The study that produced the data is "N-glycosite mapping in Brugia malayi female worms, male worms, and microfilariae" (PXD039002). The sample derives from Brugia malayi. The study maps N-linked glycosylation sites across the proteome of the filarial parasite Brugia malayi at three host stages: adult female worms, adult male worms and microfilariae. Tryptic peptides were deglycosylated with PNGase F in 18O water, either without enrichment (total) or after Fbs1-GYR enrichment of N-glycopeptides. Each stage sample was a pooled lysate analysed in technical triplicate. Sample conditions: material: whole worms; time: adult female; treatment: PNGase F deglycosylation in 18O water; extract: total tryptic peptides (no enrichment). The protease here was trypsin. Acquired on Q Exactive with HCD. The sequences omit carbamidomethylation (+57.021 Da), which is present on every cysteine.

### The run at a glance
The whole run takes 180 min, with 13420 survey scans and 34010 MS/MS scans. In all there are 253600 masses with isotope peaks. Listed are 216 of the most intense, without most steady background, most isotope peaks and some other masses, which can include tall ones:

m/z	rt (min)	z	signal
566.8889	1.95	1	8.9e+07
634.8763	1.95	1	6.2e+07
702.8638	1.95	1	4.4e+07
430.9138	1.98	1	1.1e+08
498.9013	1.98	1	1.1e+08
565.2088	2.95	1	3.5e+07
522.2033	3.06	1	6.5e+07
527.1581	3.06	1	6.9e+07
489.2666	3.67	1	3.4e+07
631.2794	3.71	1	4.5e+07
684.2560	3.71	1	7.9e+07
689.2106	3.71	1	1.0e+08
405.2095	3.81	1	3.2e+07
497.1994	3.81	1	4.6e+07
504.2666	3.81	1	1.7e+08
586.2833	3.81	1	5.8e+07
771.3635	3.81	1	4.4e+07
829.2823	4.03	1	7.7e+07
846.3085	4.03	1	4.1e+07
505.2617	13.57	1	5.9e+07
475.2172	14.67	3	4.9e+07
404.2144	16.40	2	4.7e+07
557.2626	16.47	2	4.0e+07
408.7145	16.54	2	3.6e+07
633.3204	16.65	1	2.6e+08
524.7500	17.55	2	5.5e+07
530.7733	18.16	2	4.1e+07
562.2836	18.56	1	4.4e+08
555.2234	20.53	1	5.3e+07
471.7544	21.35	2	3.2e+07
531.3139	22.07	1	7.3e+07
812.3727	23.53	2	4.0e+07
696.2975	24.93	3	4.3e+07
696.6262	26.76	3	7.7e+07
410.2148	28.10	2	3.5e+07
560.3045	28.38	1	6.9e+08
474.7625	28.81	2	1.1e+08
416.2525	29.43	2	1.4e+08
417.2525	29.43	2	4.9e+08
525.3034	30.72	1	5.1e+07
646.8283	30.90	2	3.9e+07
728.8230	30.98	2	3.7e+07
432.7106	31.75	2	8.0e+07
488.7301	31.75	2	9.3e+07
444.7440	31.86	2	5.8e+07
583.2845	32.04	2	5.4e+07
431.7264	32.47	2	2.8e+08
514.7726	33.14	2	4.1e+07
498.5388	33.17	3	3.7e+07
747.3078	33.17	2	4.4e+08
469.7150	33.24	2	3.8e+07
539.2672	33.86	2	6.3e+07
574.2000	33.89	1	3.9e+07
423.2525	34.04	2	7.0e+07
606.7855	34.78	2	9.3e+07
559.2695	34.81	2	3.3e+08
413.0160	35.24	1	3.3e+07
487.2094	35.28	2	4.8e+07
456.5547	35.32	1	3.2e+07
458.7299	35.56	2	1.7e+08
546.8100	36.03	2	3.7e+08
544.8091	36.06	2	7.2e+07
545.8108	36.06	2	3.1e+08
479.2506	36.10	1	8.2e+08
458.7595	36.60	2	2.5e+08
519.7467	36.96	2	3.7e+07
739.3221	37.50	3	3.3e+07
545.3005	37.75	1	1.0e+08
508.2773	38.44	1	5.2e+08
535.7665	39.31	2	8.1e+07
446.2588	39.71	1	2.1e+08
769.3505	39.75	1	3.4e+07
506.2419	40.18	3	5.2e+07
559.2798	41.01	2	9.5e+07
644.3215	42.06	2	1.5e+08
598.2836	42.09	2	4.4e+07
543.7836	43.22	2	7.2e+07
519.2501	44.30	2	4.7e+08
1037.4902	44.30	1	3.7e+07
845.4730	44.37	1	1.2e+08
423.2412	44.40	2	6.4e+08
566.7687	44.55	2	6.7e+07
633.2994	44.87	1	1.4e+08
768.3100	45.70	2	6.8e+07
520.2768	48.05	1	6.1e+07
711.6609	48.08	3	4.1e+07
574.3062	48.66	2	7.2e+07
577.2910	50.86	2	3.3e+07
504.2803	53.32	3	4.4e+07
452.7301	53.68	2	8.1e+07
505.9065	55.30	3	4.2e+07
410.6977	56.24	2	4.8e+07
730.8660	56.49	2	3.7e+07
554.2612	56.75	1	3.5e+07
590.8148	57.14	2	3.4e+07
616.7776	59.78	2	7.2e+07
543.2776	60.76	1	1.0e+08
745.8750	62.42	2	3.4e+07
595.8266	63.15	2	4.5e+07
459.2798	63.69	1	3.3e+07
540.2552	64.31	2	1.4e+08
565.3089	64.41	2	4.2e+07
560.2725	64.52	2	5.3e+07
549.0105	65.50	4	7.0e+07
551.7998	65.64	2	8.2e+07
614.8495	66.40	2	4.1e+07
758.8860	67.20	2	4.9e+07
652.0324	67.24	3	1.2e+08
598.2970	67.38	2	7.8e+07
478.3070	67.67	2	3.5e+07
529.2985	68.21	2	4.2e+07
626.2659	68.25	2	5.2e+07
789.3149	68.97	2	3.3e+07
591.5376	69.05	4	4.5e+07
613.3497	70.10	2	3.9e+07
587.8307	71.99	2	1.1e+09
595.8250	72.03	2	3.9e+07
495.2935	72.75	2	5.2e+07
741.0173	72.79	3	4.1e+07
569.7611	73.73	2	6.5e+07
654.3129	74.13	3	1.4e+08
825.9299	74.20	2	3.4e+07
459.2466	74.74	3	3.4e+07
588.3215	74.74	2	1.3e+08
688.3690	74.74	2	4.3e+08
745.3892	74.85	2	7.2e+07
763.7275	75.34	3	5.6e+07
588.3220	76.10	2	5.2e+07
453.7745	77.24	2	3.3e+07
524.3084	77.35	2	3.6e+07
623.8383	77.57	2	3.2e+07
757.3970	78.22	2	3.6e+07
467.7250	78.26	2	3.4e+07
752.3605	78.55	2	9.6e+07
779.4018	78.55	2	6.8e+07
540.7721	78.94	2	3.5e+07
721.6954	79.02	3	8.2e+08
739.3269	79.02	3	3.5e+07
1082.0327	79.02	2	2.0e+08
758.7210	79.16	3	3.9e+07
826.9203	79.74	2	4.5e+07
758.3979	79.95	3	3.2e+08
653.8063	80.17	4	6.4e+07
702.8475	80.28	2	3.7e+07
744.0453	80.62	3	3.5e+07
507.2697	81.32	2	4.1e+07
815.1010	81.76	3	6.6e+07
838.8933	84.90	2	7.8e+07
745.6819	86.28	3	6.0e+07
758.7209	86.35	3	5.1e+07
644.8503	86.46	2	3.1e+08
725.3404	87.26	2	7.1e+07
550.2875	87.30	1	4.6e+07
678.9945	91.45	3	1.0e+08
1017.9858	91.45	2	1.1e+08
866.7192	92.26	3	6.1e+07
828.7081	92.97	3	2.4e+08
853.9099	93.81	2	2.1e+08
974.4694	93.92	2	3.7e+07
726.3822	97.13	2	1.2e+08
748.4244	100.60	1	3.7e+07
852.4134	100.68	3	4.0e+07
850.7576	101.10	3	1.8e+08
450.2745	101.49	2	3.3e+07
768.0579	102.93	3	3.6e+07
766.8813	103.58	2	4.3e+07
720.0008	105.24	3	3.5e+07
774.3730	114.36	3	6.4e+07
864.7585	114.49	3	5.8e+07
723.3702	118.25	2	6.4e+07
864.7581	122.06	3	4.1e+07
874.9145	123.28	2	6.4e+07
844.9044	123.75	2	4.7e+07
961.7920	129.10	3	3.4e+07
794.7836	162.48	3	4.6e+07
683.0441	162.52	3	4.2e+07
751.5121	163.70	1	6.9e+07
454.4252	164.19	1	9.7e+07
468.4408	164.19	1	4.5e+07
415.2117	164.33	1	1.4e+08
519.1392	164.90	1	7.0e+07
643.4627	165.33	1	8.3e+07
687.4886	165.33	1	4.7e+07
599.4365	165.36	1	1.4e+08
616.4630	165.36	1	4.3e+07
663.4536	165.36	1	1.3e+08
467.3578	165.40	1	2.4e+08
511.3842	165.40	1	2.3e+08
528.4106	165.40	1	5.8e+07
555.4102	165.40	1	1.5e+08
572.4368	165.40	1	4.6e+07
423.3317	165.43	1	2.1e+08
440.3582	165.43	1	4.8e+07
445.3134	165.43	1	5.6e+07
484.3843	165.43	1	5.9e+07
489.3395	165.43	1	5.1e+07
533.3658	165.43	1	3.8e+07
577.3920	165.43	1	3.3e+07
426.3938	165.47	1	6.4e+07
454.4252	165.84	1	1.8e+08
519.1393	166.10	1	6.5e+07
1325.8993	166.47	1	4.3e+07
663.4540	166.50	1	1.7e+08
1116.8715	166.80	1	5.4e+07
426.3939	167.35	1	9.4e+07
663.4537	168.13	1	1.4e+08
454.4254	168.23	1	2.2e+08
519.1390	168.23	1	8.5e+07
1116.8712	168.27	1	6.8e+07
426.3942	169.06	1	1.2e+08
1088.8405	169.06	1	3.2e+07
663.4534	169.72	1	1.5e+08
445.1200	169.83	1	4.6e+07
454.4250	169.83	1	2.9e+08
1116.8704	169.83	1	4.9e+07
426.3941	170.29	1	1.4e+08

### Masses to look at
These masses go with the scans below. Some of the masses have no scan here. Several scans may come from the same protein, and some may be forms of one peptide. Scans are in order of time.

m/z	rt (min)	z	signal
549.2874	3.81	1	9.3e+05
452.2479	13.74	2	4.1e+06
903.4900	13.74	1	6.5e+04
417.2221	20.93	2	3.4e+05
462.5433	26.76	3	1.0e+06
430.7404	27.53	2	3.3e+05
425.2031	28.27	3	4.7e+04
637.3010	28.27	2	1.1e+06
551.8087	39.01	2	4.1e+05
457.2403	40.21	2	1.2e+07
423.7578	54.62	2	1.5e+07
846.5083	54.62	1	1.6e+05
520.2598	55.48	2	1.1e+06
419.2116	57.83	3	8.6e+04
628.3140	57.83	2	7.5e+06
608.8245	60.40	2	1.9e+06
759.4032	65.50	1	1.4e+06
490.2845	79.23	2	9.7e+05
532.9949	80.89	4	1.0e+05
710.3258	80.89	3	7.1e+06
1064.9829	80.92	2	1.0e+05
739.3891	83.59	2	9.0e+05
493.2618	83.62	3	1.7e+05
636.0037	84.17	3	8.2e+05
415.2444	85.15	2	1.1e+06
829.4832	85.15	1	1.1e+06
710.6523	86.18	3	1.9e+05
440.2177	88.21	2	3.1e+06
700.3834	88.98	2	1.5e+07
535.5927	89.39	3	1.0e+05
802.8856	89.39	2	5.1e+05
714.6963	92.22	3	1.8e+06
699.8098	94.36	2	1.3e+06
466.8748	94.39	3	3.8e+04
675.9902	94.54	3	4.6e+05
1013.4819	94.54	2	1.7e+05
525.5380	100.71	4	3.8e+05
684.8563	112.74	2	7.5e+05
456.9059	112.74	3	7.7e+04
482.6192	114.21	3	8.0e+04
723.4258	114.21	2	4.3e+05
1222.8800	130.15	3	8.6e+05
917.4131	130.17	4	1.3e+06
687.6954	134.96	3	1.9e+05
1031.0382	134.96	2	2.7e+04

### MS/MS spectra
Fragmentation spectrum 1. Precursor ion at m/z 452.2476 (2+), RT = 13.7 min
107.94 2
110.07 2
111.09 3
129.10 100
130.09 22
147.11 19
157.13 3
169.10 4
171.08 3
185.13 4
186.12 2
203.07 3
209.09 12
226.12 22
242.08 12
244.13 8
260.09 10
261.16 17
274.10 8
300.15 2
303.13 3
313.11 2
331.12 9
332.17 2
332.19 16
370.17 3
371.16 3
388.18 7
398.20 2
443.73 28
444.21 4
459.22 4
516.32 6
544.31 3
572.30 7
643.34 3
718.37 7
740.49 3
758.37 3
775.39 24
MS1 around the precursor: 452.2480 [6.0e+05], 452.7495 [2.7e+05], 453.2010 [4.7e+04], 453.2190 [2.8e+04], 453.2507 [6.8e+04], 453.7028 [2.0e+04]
Ranked matches: {"KGSDALANK": 0.99}
Protein: Thioredoxin (trx, Q8T4L1)
Annotated peaks:
y(1)+ +K 147.11
y(2)+ +N 261.16
y(3)+ +A 332.19
y(5)+ +AL 516.32
y(7)+ +SD 718.37
y(8)+ +G 775.39
b(2)+ +KG 186.12
b(4)+ +SD 388.18
b(5)+ +A 459.22
b(6)+ +L 572.30
b(7)+ +A 643.34
y(1)-H2O+ 129.10
y(1)-NH3+ 130.09
y(2)-NH3+ 244.13
y(8)-NH3+ 758.37
b(2)-NH3+ 169.10
b(4)-H2O+ 370.17
b(4)-NH3+ 371.16
a(6)+ 544.31
prec-NH3++ 443.73
int AL-CO 157.13
int AL 185.13
int SD 203.07
int GSD-H2O 242.08
int GSD 260.09
int SDA 274.10
int DAL 300.15
int GSDA 331.12

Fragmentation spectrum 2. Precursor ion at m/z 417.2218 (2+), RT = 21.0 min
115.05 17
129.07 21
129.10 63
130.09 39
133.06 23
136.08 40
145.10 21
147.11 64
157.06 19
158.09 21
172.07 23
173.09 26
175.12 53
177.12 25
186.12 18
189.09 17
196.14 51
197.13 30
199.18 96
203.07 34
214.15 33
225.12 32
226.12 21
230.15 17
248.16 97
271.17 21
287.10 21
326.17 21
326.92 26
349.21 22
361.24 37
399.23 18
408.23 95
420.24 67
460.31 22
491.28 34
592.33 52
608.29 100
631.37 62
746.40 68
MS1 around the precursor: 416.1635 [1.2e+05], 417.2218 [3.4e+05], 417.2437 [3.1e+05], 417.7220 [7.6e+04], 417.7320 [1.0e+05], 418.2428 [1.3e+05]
Ranked matches: {"SDGNVITK": 0.99}
Protein: Thioredoxin (trx, Q8T4L1)
Annotated peaks:
y(1)+ +K 147.11
y(2)+ +T 248.16
y(3)+ +I 361.24
y(4)+ +V 460.31
y(6)+ +GN 631.37
y(7)+ +D 746.40
b(2)+ +SD 203.07
y(1)-H2O+ 129.10
y(1)-NH3+ 130.09
y(2)-H2O+ 230.15
int DGN 287.10

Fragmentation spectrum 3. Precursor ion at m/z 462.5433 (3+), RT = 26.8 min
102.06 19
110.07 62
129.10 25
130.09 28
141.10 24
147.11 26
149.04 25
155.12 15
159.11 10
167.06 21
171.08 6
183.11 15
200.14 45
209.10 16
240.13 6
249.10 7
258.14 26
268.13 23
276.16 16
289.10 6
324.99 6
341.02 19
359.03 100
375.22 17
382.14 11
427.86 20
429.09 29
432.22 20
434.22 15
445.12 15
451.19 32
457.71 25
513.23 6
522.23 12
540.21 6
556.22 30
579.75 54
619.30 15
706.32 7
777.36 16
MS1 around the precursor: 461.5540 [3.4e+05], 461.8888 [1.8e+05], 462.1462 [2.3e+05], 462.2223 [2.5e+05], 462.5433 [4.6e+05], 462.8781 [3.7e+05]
Ranked matches: {"NIDEHASEDVEK": 0.99}
Protein: BMA-RAB-10, isoform a (bma-rab-10, A0A0K0JL61)
Annotated peaks:
y(1)+ +K 147.11
y(2)+ +E 276.16
y(3)+ +V 375.22
y(6)+ +SED 706.32
y(7)+ +A 777.36
y(8)++ +H 457.71
y(9)++ +E 522.23
y(10)++ +D 579.75
y(1)-H2O+ 129.10
y(1)-NH3+ 130.09
y(2)-H2O+ 258.14
y(9)-H2O++ 513.23
a(2)+ 200.14
int HA 209.10
int DEH 382.14
imm(E) 102.06
imm(H) 110.07

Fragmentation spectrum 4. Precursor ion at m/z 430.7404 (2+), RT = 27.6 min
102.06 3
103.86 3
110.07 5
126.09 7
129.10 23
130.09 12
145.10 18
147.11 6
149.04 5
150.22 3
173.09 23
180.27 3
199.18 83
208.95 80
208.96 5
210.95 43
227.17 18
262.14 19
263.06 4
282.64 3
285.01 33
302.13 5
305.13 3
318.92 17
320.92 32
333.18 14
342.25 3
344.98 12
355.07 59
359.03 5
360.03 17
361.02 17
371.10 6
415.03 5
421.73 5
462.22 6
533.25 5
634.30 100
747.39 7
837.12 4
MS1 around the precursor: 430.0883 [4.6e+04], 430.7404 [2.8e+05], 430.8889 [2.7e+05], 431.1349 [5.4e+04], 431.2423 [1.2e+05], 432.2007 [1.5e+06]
Ranked matches: {"LITAEADK": 0.95}
Protein: Pleiotropic regulator 1 (bma-plrg-1, A0A0K0IYL0)
Annotated peaks:
y(1)+ +K 147.11
y(2)+ +D 262.14
y(3)+ +A 333.18
y(4)+ +E 462.22
y(5)+ +A 533.25
y(6)+ +T 634.30
y(7)+ +I 747.39
b(2)+ +LI 227.17
y(1)-H2O+ 129.10
y(1)-NH3+ 130.09
a(2)+ 199.18
prec-H2O++ 421.73
int TAE 302.13
imm(E) 102.06

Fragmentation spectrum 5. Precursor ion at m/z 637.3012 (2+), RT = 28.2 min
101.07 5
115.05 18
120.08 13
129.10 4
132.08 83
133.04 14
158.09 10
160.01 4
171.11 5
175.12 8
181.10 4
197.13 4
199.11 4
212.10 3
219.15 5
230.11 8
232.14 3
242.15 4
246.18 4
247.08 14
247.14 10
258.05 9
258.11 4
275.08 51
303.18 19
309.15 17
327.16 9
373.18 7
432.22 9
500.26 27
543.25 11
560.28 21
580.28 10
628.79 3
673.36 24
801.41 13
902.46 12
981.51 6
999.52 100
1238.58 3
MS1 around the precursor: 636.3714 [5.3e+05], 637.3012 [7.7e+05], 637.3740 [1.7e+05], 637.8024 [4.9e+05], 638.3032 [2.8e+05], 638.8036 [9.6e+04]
Ranked matches: {"NCPTQIQEAGR": 0.99}
Protein: Bm4910 (Bm4910, A0A0K0JGP5)
Annotated peaks:
y(1)+ +R 175.12
y(2)+ +G 232.14
y(3)+ +A 303.18
y(4)+ +E 432.22
y(5)+ +Q 560.28
y(6)+ +I 673.36
y(7)+ +Q 801.41
y(8)+ +T 902.46
y(9)+ +P 999.52
y(9)++ 500.26
y(10)++ +C 580.28
b(2)+ +NC 275.08
y(1)-NH3+ 158.09
y(5)-NH3+ 543.25
y(9)-H2O+ 981.51
b(2)-NH3+ 258.05
a(2)+ 247.08
prec-NH3++ 628.79
int PT-CO 171.11
int PT-H2O 181.10
int PT 199.11
int TQ-H2O 212.10
int TQ 230.11
int QI 242.15
int QE 258.11
int PTQ-H2O 309.15
int PTQ 327.16
imm(Q) 101.07
imm(C(cam)) 133.04

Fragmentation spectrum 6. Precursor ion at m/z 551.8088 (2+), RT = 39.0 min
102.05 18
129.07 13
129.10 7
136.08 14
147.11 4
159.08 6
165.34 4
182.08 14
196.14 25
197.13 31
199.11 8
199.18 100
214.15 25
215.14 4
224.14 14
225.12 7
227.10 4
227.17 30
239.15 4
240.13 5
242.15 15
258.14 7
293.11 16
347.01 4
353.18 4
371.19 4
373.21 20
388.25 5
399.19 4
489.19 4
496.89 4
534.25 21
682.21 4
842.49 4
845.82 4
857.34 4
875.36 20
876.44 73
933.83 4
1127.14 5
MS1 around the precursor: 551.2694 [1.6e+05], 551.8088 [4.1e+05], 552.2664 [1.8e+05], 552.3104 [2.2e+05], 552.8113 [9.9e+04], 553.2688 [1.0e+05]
Ranked matches: unidentified

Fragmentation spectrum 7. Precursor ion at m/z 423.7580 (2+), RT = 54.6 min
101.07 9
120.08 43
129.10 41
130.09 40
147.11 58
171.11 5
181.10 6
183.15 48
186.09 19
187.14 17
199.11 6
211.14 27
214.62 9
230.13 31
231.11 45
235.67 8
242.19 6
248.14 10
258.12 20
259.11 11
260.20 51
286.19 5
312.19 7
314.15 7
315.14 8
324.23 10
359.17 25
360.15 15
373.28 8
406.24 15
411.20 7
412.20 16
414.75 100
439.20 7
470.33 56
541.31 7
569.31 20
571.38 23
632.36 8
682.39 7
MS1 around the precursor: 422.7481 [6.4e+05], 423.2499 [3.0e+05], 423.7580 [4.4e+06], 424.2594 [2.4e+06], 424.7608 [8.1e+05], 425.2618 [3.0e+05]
Ranked matches: {"QFTPILK": 0.99}
Protein: Thioredoxin (trx, Q8T4L1)
Annotated peaks:
y(1)+ +K 147.11
y(2)+ +L 260.20
y(3)+ +I 373.28
y(4)+ +P 470.33
y(4)++ 235.67
y(5)+ +T 571.38
y(5)++ 286.19
y(1)-H2O+ 129.10
y(1)-NH3+ 130.09
y(2)-H2O+ 242.19
b(2)-H2O+ 258.12
b(2)-NH3+ 259.11
b(3)-H2O+ 359.17
b(3)-NH3+ 360.15
b(5)-H2O+ 569.31
b(6)-H2O+ 682.39
a(1)+ 101.07
a(2)+ 248.14
prec-H2O++ 414.75
int TP-CO 171.11
int TP-H2O 181.10
int PI-CO 183.15
int TP 199.11
int PI 211.14
int TPI 312.19
int PIL 324.23
imm(F) 120.08

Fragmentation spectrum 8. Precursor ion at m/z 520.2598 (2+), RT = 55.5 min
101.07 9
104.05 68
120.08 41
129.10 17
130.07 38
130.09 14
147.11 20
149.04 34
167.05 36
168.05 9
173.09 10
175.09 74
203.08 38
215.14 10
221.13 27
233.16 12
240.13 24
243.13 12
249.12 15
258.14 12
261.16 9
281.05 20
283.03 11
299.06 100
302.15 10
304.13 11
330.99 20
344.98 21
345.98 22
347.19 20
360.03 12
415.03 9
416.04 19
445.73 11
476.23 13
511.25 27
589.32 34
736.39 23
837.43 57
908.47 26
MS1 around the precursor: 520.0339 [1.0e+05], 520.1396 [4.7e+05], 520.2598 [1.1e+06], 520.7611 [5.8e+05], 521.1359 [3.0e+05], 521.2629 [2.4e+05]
Ranked matches: {"MATFLEAEK": 0.99}
Protein: Bm9285 (Bm9285, A0A1U7F3C2)
Annotated peaks:
y(1)+ +K 147.11
y(3)+ +AE 347.19
y(4)+ +E 476.23
y(5)+ +L 589.32
y(6)+ +F 736.39
y(7)+ +T 837.43
y(8)+ +A 908.47
b(2)+ +MA 203.08
b(3)+ +T 304.13
y(1)-H2O+ 129.10
y(1)-NH3+ 130.09
y(2)-H2O+ 258.14
y(8)-H2O++ 445.73
a(2)+ 175.09
prec-H2O++ 511.25
int AT 173.09
int LE-CO 215.14
int TF-CO 221.13
int FL-CO 233.16
int LE 243.13
int TF 249.12
int FL 261.16
imm(M) 104.05
imm(F) 120.08

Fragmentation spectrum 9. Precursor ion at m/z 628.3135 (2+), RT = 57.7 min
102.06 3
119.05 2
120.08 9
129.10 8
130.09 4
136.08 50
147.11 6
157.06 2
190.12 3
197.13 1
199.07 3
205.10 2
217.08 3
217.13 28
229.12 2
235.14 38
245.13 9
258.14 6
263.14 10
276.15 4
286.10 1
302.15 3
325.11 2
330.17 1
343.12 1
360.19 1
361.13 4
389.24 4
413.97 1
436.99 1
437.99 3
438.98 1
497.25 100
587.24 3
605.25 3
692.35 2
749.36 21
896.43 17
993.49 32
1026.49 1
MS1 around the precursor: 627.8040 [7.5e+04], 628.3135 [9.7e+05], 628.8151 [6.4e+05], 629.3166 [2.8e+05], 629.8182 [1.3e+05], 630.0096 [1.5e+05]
Ranked matches: {"YVPFGSSEIEK": 0.99}
Protein: Thioredoxin (trx, Q8T4L1)
Annotated peaks:
y(1)+ +K 147.11
y(2)+ +E 276.15
y(3)+ +I 389.24
y(6)+ +SSE 692.35
y(7)+ +G 749.36
y(8)+ +F 896.43
y(9)+ +P 993.49
y(9)++ 497.25
b(2)+ +YV 263.14
b(3)+ +P 360.19
y(1)-H2O+ 129.10
y(1)-NH3+ 130.09
y(2)-H2O+ 258.14
b(2)-H2O+ 245.13
a(2)+ 235.14
int VP 197.13
int SE-H2O 199.07
int FG 205.10
int SE 217.08
int PFG 302.15
int SEI 330.17
int GSSE 361.13
int PFGSSE 605.25
imm(E) 102.06
imm(F) 120.08
imm(Y) 136.08

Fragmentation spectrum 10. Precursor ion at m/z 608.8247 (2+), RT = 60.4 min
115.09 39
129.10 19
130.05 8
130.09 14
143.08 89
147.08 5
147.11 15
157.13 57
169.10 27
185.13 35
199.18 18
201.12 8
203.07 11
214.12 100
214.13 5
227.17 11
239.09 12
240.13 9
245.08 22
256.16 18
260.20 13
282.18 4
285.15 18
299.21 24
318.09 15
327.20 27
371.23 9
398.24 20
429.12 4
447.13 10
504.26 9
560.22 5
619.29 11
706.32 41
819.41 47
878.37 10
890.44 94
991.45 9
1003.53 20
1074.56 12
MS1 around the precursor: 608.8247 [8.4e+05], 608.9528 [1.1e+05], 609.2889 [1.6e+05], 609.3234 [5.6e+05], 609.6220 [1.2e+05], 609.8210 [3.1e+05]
Ranked matches: {"AAAIALSDDELK": 0.99}
Protein: Bm9285 (Bm9285, A0A1U7F3C2)
Annotated peaks:
y(1)+ +K 147.11
y(2)+ +L 260.20
y(4)+ +DE 504.26
y(5)+ +D 619.29
y(6)+ +S 706.32
y(7)+ +L 819.41
y(8)+ +A 890.44
y(9)+ +I 1003.53
y(10)+ +A 1074.56
b(2)+ +AA 143.08
b(3)+ +A 214.12
b(4)+ +I 327.20
b(5)+ +A 398.24
y(1)-H2O+ 129.10
y(1)-NH3+ 130.09
y(3)-H2O+ 371.23
a(2)+ 115.09
a(4)+ 299.21
int AI-CO 157.13
int AI 185.13
int LS 201.12
int SD 203.07
int DE 245.08
int AAI 256.16
int SDD 318.09
int SDDE 447.13

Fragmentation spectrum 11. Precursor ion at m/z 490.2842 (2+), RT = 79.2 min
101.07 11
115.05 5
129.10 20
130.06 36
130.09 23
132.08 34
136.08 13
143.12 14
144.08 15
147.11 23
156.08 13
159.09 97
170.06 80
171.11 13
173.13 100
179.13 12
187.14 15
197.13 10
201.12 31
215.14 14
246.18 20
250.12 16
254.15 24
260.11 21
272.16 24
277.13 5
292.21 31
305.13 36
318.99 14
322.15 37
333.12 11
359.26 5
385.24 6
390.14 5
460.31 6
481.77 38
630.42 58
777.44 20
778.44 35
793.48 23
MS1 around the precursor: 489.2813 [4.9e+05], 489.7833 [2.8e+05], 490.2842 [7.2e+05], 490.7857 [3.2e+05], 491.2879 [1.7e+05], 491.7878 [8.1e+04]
Ranked matches: {"WYGITLVK": 0.99}
Protein: Bm9285 (Bm9285, A0A1U7F3C2)
Annotated peaks:
y(1)+ +K 147.11
y(2)+ +V 246.18
y(3)+ +L 359.26
y(4)+ +T 460.31
y(6)+ +GI 630.42
y(7)+ +Y 793.48
y(1)-H2O+ 129.10
y(1)-NH3+ 130.09
a(2)+ 322.15
prec-NH3++ 481.77
int GIT-H2O 254.15
int GIT 272.16
int GITL 385.24
imm(Y) 136.08
imm(W) 159.09

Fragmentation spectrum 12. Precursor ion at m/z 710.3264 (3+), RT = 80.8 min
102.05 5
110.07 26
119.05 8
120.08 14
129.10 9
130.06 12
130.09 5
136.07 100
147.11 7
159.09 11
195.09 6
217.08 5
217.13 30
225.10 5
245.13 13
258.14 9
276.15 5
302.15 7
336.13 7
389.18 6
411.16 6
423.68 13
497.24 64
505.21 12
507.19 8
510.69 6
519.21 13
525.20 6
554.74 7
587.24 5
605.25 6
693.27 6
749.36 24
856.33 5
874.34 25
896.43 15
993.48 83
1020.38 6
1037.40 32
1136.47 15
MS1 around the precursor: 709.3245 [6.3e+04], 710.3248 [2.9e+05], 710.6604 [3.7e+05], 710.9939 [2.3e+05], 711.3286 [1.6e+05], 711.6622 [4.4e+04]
Against scan 9, this peptide measures about 873.34 Da heavier. The peaks in common include scan 9's y(1)+, y(2)+, y(7)+, y(8)+, y(9)+ and y(9)++. Shifted by that mass: scan 9's b(2)+ to 1136.47 (b(9)+ here).
Ranked matches: {"ESHGNWYYVPFGSSEIEK": 0.99}
Protein: Thioredoxin (trx, Q8T4L1)
Annotated peaks:
y(1)+ +K 147.11
y(2)+ +E 276.15
y(7)+ 749.36
y(8)+ +F 896.43
y(9)+ +P 993.48
y(9)++ 497.24
b(2)+ +ES 217.08
b(4)+ +HG 411.16
b(5)+ +N 525.20
b(7)+ +WY 874.34
b(8)+ +Y 1037.40
b(8)++ 519.21
b(9)+ +V 1136.47
y(1)-H2O+ 129.10
y(1)-NH3+ 130.09
y(2)-H2O+ 258.14
b(3)-H2O+ 336.13
b(5)-H2O+ 507.19
b(6)-H2O+ 693.27
b(7)-H2O+ 856.33
b(8)-NH3+ 1020.38
b(8)-NH3++ 510.69
a(1)+ 102.05
int HG 195.09
int PF-CO 217.13
int SH 225.10
int PF 245.13
int PFG 302.15
int PFGS 389.18
int PFGSSE 605.25
imm(H) 110.07
imm(F) 120.08
imm(Y) 136.07
imm(W) 159.09

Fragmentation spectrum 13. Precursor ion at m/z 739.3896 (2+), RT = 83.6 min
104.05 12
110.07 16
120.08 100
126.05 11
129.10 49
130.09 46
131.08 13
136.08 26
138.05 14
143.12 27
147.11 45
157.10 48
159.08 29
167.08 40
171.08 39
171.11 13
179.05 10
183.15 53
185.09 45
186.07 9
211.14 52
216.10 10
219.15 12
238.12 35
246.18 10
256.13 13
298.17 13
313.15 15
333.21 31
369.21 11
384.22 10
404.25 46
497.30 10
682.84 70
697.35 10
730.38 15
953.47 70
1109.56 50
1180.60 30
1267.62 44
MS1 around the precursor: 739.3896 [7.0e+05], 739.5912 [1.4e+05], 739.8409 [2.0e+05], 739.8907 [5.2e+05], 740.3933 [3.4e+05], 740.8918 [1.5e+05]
Ranked matches: {"LPSAGVGDMFVASVK": 0.99}
Protein: Large ribosomal subunit protein uL14 (bma-rpl-23, A0A1P6BQJ4)
Annotated peaks:
y(1)+ +K 147.11
y(2)+ +V 246.18
y(3)+ +S 333.21
y(4)+ +A 404.25
y(9)+ 953.47
y(11)+ +GV 1109.56
y(12)+ +A 1180.60
y(13)+ +S 1267.62
y(14)++ +P 682.84
b(2)+ +LP 211.14
b(3)+ +S 298.17
b(4)+ +A 369.21
b(8)+ 697.35
y(1)-H2O+ 129.10
y(1)-NH3+ 130.09
a(2)+ 183.15
prec-H2O++ 730.38
int SA-CO 131.08
int VA-CO 143.12
int GV 157.10
int SA 159.08
int PS-H2O 167.08
int VA 171.11
int PS 185.09
int SAG 216.10
int PSA-H2O 238.12
int PSA 256.13
int PSAG 313.15
imm(M) 104.05
imm(F) 120.08

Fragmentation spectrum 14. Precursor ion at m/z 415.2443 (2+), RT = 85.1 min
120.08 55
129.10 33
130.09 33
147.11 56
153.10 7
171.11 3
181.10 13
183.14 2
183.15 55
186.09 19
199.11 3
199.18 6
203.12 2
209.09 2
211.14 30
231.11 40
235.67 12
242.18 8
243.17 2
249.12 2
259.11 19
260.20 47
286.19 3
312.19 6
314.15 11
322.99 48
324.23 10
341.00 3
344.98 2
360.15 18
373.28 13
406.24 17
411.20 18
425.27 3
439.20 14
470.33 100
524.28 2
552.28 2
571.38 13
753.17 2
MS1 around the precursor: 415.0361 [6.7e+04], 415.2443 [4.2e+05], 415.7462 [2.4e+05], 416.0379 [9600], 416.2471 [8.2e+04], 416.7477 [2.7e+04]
Relative to scan 7, the neutral mass is about 17.03 Da lighter. Recurring here: scan 7's y(1)+, y(2)+, y(3)+, y(4)+, y(4)++, y(5)+ and y(5)++.
Ranked matches: {"(pyro)-QFTPILK": 0.99}
Protein: Thioredoxin (trx, Q8T4L1)
Annotated peaks:
y(1)+ +K 147.11
y(2)+ +L 260.20
y(3)+ +I 373.28
y(4)+ +P 470.33
y(4)++ 235.67
y(5)+ +T 571.38
y(5)++ 286.19
b(2)+ +(pyro)-QF 259.11
b(3)+ +T 360.15
y(1)-H2O+ 129.10
y(1)-NH3+ 130.09
y(2)-H2O+ 242.18
y(2)-NH3+ 243.17
b(4)-H2O+ 439.20
b(5)-H2O+ 552.28
a(2)+ 231.11
prec-H2O++ 406.24
int TP-CO 171.11
int TP-H2O 181.10
int PI-CO 183.15
int TP 199.11
int PI 211.14
int FT 249.12
int TPI 312.19
int PIL 324.23
int TPIL 425.27
imm(F) 120.08

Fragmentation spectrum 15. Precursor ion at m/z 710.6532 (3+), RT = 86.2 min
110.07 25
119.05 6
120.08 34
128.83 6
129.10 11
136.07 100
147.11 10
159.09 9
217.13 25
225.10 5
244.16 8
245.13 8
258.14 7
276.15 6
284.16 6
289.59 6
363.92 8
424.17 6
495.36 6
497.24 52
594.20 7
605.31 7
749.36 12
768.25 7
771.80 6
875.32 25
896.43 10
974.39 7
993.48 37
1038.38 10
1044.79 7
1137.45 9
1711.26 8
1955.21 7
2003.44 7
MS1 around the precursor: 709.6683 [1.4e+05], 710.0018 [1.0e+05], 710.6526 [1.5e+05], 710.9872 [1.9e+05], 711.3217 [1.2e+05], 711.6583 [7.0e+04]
Compared with scan 12, this peptide measures about 0.98 Da heavier. Shared peaks include that scan's y(1)+, y(2)+, y(7)+, y(8)+, y(9)+ and y(9)++. Moved by the same mass: that scan's b(7)+ to 875.32, b(8)+ to 1038.38, b(9)+ to 1137.45.
Ranked matches: {"ESHGN(deam)WYYVPFGSSEIEK": 0.80}
Protein: Thioredoxin (trx, Q8T4L1), if the peptide is right
Annotated peaks:
y(1)+ +K 147.11
y(2)+ +E 276.15
y(5)+ +SEI 605.31
y(7)+ +GS 749.36
y(8)+ +F 896.43
y(9)+ +P 993.48
y(9)++ 497.24
b(7)+ 875.32
b(8)+ +Y 1038.38
b(9)+ +V 1137.45
y(1)-H2O+ 129.10
y(2)-H2O+ 258.14
int PF-CO 217.13
int SH 225.10
int PF 245.13
imm(H) 110.07
imm(F) 120.08
imm(Y) 136.07
imm(W) 159.09

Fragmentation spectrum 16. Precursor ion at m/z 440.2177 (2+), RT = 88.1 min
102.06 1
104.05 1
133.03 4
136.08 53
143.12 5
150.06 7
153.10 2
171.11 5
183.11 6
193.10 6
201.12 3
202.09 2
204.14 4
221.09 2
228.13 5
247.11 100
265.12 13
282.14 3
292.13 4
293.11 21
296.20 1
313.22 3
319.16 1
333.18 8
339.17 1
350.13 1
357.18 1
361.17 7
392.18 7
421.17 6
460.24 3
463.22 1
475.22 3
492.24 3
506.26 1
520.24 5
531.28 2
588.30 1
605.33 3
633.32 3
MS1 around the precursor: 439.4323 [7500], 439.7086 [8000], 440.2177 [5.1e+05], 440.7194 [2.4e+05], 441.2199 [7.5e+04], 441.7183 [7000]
Ranked matches: {"YEVAGIPM": 0.99}
Protein: Thioredoxin (trx, Q8T4L1)
Annotated peaks:
y(1)+ +M 150.06
y(2)+ +P 247.11
b(2)+ +YE 293.11
b(3)+ +V 392.18
b(4)+ +A 463.22
b(5)+ +G 520.24
b(6)+ +I 633.32
a(2)+ 265.12
a(5)+ 492.24
a(6)+ 605.33
int VA-CO 143.12
int VA 171.11
int VAG 228.13
int EVAG 357.18
imm(E) 102.06
imm(M) 104.05
imm(Y) 136.08

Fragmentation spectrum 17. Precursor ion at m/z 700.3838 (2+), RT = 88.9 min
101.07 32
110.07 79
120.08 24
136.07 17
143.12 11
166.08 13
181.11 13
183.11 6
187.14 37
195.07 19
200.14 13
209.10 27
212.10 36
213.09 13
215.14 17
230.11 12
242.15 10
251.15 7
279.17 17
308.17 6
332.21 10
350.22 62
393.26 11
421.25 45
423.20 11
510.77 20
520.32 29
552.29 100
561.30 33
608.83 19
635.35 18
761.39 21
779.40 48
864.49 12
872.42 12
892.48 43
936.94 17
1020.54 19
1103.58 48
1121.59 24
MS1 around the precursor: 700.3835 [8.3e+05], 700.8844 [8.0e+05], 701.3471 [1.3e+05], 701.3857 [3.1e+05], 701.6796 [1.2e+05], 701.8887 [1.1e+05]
Ranked matches: unassigned

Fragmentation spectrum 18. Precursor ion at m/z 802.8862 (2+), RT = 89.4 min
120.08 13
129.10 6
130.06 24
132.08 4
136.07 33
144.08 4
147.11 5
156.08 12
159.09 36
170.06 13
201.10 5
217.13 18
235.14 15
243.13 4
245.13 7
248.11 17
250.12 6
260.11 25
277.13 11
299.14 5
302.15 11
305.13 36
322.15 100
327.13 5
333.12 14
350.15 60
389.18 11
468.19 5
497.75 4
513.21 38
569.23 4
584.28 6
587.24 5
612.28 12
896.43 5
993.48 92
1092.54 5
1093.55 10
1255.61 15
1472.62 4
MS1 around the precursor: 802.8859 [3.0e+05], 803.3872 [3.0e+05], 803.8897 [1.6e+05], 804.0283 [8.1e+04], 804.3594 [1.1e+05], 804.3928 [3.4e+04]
Compared with scan 9, the neutral mass is about 349.15 Da heavier. Shared peaks include scan 9's y(1)+, y(8)+ and y(9)+. Moved by the same mass: scan 9's b(2)+ to 612.28 (b(4)+ here).
Ranked matches: {"WYYVPFGSSEIEK": 0.90}
Protein: Thioredoxin (trx, Q8T4L1)
Annotated peaks:
y(1)+ +K 147.11
y(8)+ 896.43
y(9)+ +P 993.48
y(10)+ +V 1092.54
y(11)+ +Y 1255.61
b(2)+ +WY 350.15
b(3)+ +Y 513.21
b(4)+ +V 612.28
y(1)-H2O+ 129.10
a(2)+ 322.15
a(4)+ 584.28
int PF-CO 217.13
int EI 243.13
int PF 245.13
int YY-CO 299.14
int PFG 302.15
int YY 327.13
int PFGS 389.18
imm(F) 120.08
imm(Y) 136.07
imm(W) 159.09

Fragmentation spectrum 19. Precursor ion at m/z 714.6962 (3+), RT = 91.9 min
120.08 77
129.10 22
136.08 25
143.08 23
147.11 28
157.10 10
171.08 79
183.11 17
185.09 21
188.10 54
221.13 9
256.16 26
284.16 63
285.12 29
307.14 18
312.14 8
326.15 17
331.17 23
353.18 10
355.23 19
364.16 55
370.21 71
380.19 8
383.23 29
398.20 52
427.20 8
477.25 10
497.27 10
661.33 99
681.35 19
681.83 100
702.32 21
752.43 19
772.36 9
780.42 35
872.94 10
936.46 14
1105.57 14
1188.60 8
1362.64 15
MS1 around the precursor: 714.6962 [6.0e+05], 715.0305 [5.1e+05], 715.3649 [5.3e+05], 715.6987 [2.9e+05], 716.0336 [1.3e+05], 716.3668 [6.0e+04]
Ranked matches: {"GGP(ox)GLP(ox)GIVPPMTFQP(ox)AIGCK": 0.70}
Protein: Bm9941 (Bm9941, A0A1I9G2C4), if the peptide is right
Annotated peaks:
y(1)+ +K 147.11
y(2)+ +C 307.14
y(3)+ +G 364.16
y(4)+ +I 477.25
y(6)+ +P(ox)A 661.33
y(6)++ 331.17
y(8)+ +FQ 936.46
y(12)+ 1362.64
y(12)++ 681.83
y(16)++ 872.94
b(4)+ 285.12
b(5)+ +L 398.20
b(8)+ +P(ox)GI 681.35
b(9)+ +V 780.42
b(12)+ +PPM 1105.57
y(1)-H2O+ 129.10
y(7)-NH3+ 772.36
b(5)-H2O+ 380.19
b(13)-H2O+ 1188.60
a(5)+ 370.21
a(9)+ 752.43
int GP(ox)-CO 143.08
int P(ox)A-CO 157.10
int GP(ox) 171.08
int P(ox)A 185.09
int P(ox)GL 284.16
int PPM 326.15
int P(ox)GIV 383.23
int PPMT 427.20
int PPMTFQ 702.32
imm(F) 120.08

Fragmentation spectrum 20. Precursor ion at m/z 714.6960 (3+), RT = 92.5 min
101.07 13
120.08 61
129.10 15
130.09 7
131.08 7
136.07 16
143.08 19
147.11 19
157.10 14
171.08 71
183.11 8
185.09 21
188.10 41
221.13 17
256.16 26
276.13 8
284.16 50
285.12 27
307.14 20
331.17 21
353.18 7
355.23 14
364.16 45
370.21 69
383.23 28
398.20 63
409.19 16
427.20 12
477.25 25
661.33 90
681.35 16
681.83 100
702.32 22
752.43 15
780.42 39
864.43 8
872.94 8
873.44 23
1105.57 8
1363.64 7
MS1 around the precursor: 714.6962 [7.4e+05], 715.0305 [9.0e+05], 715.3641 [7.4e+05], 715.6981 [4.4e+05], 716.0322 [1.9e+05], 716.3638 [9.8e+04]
Ranked matches: {"GGP(ox)GLP(ox)GIVPPMTFQP(ox)AIGCK": 0.70}
Protein: Bm9941 (Bm9941, A0A1I9G2C4), if the peptide is right
Annotated peaks:
y(1)+ +K 147.11
y(2)+ +C 307.14
y(3)+ +G 364.16
y(4)+ +I 477.25
y(6)+ +P(ox)A 661.33
y(6)++ 331.17
y(12)++ 681.83
y(16)++ 872.94
b(4)+ 285.12
b(5)+ +L 398.20
b(8)+ +P(ox)GI 681.35
b(9)+ +V 780.42
b(12)+ +PPM 1105.57
y(1)-H2O+ 129.10
y(1)-NH3+ 130.09
a(5)+ 370.21
a(9)+ 752.43
int GP(ox)-CO 143.08
int P(ox)A-CO 157.10
int GP(ox) 171.08
int P(ox)A 185.09
int FQ 276.13
int P(ox)GL 284.16
int P(ox)GIV 383.23
int PPMT 427.20
int PPMTFQ 702.32
imm(Q) 101.07
imm(F) 120.08

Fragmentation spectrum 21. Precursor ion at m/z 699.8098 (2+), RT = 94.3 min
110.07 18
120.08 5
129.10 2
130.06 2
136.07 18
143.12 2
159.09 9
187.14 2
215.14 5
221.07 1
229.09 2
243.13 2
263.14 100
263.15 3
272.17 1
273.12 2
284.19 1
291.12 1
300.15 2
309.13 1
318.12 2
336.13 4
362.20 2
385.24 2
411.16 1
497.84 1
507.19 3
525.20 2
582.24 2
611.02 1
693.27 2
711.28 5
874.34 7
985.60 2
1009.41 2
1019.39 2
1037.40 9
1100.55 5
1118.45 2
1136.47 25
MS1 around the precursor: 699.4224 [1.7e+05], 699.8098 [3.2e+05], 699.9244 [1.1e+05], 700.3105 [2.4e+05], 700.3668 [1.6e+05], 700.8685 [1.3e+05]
Compared with scan 12, the neutral mass is about 730.35 Da lighter. Recurring here: that scan's b(4)+, b(5)+, b(7)+, b(8)+ and b(9)+. Moved by the same mass: that scan's y(9)+ to 263.14 (y(2)+ here).
Ranked matches: {"ESHGNWYYVPF": 0.99}
Protein: Thioredoxin (trx, Q8T4L1)
Annotated peaks:
y(2)+ +PF 263.14
y(3)+ +V 362.20
b(4)+ 411.16
b(5)+ +N 525.20
b(6)+ +W 711.28
b(7)+ +Y 874.34
b(8)+ +Y 1037.40
b(9)+ +V 1136.47
b(3)-H2O+ 336.13
b(5)-H2O+ 507.19
b(6)-H2O+ 693.27
b(8)-H2O+ 1019.39
b(9)-H2O+ 1118.45
a(8)+ 1009.41
int HGN 309.13
imm(H) 110.07
imm(F) 120.08
imm(Y) 136.07
imm(W) 159.09

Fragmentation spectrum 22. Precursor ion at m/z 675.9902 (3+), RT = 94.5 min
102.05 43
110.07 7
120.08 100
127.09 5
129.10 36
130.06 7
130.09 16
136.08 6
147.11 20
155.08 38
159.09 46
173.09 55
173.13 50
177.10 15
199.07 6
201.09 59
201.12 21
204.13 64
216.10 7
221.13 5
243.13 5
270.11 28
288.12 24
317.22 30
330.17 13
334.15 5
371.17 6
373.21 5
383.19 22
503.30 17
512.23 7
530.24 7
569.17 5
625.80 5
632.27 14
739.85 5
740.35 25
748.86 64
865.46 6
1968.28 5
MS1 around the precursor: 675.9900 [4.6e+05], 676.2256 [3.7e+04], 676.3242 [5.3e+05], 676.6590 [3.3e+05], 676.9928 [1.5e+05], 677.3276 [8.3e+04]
Ranked matches: {"AESLEPGFSNENTFWLGK": 0.90}
Protein: Bm9285 (Bm9285, A0A1U7F3C2)
Annotated peaks:
y(1)+ +K 147.11
y(2)+ +G 204.13
y(3)+ +L 317.22
y(4)+ +W 503.30
y(7)+ +NTF 865.46
y(13)++ 748.86
b(2)+ +AE 201.09
b(3)+ +S 288.12
b(5)+ +LE 530.24
y(1)-H2O+ 129.10
y(1)-NH3+ 130.09
y(13)-H2O++ 739.85
y(13)-NH3++ 740.35
b(3)-H2O+ 270.11
b(4)-H2O+ 383.19
b(5)-H2O+ 512.23
a(2)+ 173.09
int PG-CO 127.09
int PG 155.08
int SL-CO 173.13
int SL 201.12
int NT 216.10
int LE 243.13
int ESL 330.17
int FW 334.15
int PGFSNE 632.27
imm(E) 102.05
imm(F) 120.08
imm(W) 159.09

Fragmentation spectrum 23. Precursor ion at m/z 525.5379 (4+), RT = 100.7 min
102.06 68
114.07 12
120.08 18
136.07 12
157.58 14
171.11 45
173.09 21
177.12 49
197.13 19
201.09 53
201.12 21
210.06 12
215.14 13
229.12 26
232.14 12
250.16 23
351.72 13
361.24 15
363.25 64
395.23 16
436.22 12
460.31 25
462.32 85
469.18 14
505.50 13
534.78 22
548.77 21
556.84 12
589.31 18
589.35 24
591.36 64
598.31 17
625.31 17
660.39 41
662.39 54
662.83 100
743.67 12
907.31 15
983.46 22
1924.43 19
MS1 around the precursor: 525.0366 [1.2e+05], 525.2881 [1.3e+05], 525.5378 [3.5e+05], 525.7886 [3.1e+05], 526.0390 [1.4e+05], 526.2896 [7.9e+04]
Ranked matches: unidentified

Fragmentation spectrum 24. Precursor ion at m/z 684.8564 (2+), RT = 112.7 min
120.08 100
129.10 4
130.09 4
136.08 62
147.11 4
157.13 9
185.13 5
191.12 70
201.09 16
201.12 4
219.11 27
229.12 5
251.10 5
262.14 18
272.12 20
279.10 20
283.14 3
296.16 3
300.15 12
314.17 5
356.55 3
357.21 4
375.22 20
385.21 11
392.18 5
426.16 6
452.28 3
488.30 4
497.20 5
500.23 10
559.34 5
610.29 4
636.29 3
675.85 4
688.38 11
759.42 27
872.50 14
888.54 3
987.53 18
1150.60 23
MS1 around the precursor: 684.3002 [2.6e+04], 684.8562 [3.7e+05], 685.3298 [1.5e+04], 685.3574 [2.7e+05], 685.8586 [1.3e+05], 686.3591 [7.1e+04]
Ranked matches: {"AFYDLAEAILDK": 0.99}
Protein: BMA-RAB-10, isoform a (bma-rab-10, A0A0K0JL61)
Annotated peaks:
y(1)+ +K 147.11
y(2)+ +D 262.14
y(3)+ +L 375.22
y(4)+ +I 488.30
y(5)+ +A 559.34
y(6)+ +E 688.38
y(7)+ +A 759.42
y(8)+ +L 872.50
y(9)+ +D 987.53
y(10)+ +Y 1150.60
b(2)+ +AF 219.11
b(4)+ +YD 497.20
b(5)+ +L 610.29
y(1)-H2O+ 129.10
y(1)-NH3+ 130.09
y(3)-H2O+ 357.21
a(2)+ 191.12
prec-H2O++ 675.85
int LA-CO 157.13
int LA 185.13
int AE 201.09
int DL-CO 201.12
int DL 229.12
int YD-CO 251.10
int AEA 272.12
int YD 279.10
int LAE-H2O 296.16
int DLA 300.15
int LAE 314.17
int LAEA 385.21
int YDL 392.18
int FYD 426.16
imm(F) 120.08
imm(Y) 136.08

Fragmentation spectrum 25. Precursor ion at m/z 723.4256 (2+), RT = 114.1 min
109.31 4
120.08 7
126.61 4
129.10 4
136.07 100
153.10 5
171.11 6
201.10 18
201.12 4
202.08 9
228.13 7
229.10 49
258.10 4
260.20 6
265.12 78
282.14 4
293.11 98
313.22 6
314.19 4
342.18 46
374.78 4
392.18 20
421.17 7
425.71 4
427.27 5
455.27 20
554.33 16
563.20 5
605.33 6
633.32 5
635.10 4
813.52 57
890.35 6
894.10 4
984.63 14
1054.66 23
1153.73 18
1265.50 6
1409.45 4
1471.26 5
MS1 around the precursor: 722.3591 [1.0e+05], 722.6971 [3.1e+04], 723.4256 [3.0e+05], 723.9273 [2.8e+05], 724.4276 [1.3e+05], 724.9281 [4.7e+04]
Against scan 16, this peptide measures about 566.42 Da heavier. Recurring here: scan 16's b(2)+, b(3)+ and b(6)+. Moved by the same mass: scan 16's y(2)+ to 813.52 (y(7)+ here).
Ranked matches: {"YEVAGIPMLIVIK": 0.90}
Protein: Thioredoxin (trx, Q8T4L1)
Annotated peaks:
y(2)+ +IK 260.20
y(7)+ 813.52
y(10)+ +AGI 1054.66
y(11)+ +V 1153.73
b(2)+ +YE 293.11
b(3)+ +V 392.18
b(6)+ +AGI 633.32
y(1)-H2O+ 129.10
a(2)+ 265.12
a(6)+ 605.33
int VA 171.11
int PM-CO 201.10
int VAG 228.13
int PM 229.10
int IPM 342.18
int IPML 455.27
int PMLIV 554.33
imm(Y) 136.07

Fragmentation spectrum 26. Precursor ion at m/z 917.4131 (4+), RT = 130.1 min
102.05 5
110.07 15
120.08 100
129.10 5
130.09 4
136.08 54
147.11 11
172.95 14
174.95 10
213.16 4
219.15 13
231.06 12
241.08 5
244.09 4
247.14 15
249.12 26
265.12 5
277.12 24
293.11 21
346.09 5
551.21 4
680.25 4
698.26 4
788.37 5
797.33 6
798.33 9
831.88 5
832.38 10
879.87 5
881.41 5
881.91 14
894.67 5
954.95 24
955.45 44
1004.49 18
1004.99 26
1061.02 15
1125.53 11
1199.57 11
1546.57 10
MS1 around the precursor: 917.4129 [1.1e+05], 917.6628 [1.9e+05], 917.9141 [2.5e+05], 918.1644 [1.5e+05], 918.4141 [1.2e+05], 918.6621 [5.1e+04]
Ranked matches: {"EFYEEVDDDQFEIVFVSLDHSEEDLNNYVK": 0.90}
Protein: Thioredoxin (trx, Q8T4L1)
Annotated peaks:
y(1)+ +K 147.11
y(13)++ 788.37
y(14)++ +S 831.88
y(15)++ +V 881.41
y(16)++ +F 954.95
y(17)++ +V 1004.49
y(18)++ +I 1061.02
y(19)++ +E 1125.53
b(2)+ +EF 277.12
b(5)+ +YEE 698.26
b(6)+ +V 797.33
b(12)+ 1546.57
y(1)-H2O+ 129.10
y(1)-NH3+ 130.09
b(4)-H2O+ 551.21
b(5)-H2O+ 680.25
a(1)+ 102.05
a(2)+ 249.12
int IV 213.16
int VF-CO 219.15
int DD 231.06
int DQ 244.09
int VF 247.14
int YE-CO 265.12
int YE 293.11
int DDD 346.09
imm(H) 110.07
imm(F) 120.08
imm(Y) 136.08
y(16)++ isotope 955.45
y(17)++ isotope 1004.99

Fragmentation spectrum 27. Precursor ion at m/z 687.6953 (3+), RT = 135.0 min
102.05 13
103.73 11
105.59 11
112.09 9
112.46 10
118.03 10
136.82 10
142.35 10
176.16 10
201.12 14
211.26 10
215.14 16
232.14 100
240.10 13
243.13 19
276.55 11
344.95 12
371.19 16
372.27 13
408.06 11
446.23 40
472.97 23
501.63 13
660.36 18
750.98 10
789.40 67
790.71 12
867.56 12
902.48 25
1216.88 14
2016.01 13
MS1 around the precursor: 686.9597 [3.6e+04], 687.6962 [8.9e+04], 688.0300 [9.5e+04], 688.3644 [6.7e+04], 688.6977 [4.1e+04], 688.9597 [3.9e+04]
Ranked matches: {"VTTSTADILEQLETIVDGR": 0.90}
Protein: Bm2764 (Bm2764, A0A0I9NAT9)
Annotated peaks:
y(2)+ +GR 232.14
y(4)+ +VD 446.23
y(6)+ +TI 660.36
b(2)+ +VT 201.12
b(8)+ 789.40
b(9)+ +L 902.48
b(4)-H2O+ 371.19
int TI 215.14
int LE 243.13
imm(E) 102.05
imm(R-NH3) 112.09

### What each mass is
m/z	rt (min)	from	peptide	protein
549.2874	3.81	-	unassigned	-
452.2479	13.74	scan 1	KGSDALANK	trx
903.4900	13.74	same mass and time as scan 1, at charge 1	KGSDALANK	trx
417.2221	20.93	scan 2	SDGNVITK	trx
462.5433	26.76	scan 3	NIDEHASEDVEK	bma-rab-10
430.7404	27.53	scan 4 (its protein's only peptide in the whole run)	LITAEADK	bma-plrg-1 (rests on one peptide)
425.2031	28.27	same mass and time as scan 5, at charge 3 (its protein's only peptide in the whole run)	NCPTQIQEAGR	Bm4910 (A0A0K0JGP5) (rests on one peptide)
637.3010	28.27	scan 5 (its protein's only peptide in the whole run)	NCPTQIQEAGR	Bm4910 (A0A0K0JGP5) (rests on one peptide)
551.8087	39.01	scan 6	unassigned	-
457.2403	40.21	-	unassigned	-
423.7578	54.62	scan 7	QFTPILK	trx
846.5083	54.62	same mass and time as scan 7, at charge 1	QFTPILK	trx
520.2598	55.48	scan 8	MATFLEAEK	Bm9285 (A0A1U7F3C2)
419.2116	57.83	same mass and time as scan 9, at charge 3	YVPFGSSEIEK	trx
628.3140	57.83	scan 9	YVPFGSSEIEK	trx
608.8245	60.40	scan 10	AAAIALSDDELK	Bm9285 (A0A1U7F3C2)
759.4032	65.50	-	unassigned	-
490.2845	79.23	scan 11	WYGITLVK	Bm9285 (A0A1U7F3C2)
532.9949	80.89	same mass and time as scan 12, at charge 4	ESHGNWYYVPFGSSEIEK	trx
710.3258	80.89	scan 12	ESHGNWYYVPFGSSEIEK	trx
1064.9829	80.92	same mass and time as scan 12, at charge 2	ESHGNWYYVPFGSSEIEK	trx
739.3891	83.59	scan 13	LPSAGVGDMFVASVK	bma-rpl-23
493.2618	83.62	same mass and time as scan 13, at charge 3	LPSAGVGDMFVASVK	bma-rpl-23
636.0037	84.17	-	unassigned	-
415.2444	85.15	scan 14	(pyro)-QFTPILK	trx
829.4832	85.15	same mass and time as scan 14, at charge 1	(pyro)-QFTPILK	trx
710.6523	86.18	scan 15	ESHGN(deam)WYYVPFGSSEIEK (uncertain)	trx, if the peptide is right
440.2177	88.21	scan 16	YEVAGIPM	trx
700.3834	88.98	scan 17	unassigned	-
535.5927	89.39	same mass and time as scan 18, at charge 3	WYYVPFGSSEIEK	trx
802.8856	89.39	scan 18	WYYVPFGSSEIEK	trx
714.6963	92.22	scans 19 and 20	GGP(ox)GLP(ox)GIVPPMTFQP(ox)AIGCK (uncertain)	Bm9941 (A0A1I9G2C4), if the peptide is right
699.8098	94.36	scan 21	ESHGNWYYVPF	trx
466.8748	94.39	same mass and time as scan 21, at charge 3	ESHGNWYYVPF	trx
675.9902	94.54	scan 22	AESLEPGFSNENTFWLGK	Bm9285 (A0A1U7F3C2)
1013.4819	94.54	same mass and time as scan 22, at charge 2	AESLEPGFSNENTFWLGK	Bm9285 (A0A1U7F3C2)
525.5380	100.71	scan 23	unassigned	-
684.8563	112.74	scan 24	AFYDLAEAILDK	bma-rab-10
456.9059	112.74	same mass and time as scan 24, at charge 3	AFYDLAEAILDK	bma-rab-10
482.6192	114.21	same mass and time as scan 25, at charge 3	YEVAGIPMLIVIK	trx
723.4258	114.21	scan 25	YEVAGIPMLIVIK	trx
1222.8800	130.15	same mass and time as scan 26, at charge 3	EFYEEVDDDQFEIVFVSLDHSEEDLNNYVK	trx
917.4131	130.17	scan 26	EFYEEVDDDQFEIVFVSLDHSEEDLNNYVK	trx
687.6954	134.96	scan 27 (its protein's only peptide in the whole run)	VTTSTADILEQLETIVDGR	Bm2764 (A0A0I9NAT9) (rests on one peptide)
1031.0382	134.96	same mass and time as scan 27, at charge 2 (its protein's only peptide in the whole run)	VTTSTADILEQLETIVDGR	Bm2764 (A0A0I9NAT9) (rests on one peptide)

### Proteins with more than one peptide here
- Scans 1, 2, 7, 9, 12, 14, 16, 18, 21, 25 and 26: 10 peptides of Thioredoxin (trx, Q8T4L1). These scans cover residues 19-27, 44-98 and 103-123 of its 192 residues. Scan 15 may belong here too.
- Scans 3 and 24: 2 peptides of BMA-RAB-10, isoform a (bma-rab-10, A0A0K0JL61). These scans cover residues 129-140 and 185-196 of its 226 residues.
- Scans 8, 10, 11 and 22: 4 peptides of Bm9285 (Bm9285, A0A1U7F3C2). These scans cover residues 31-42, 115-123, 144-151 and 205-222 of its 279 residues.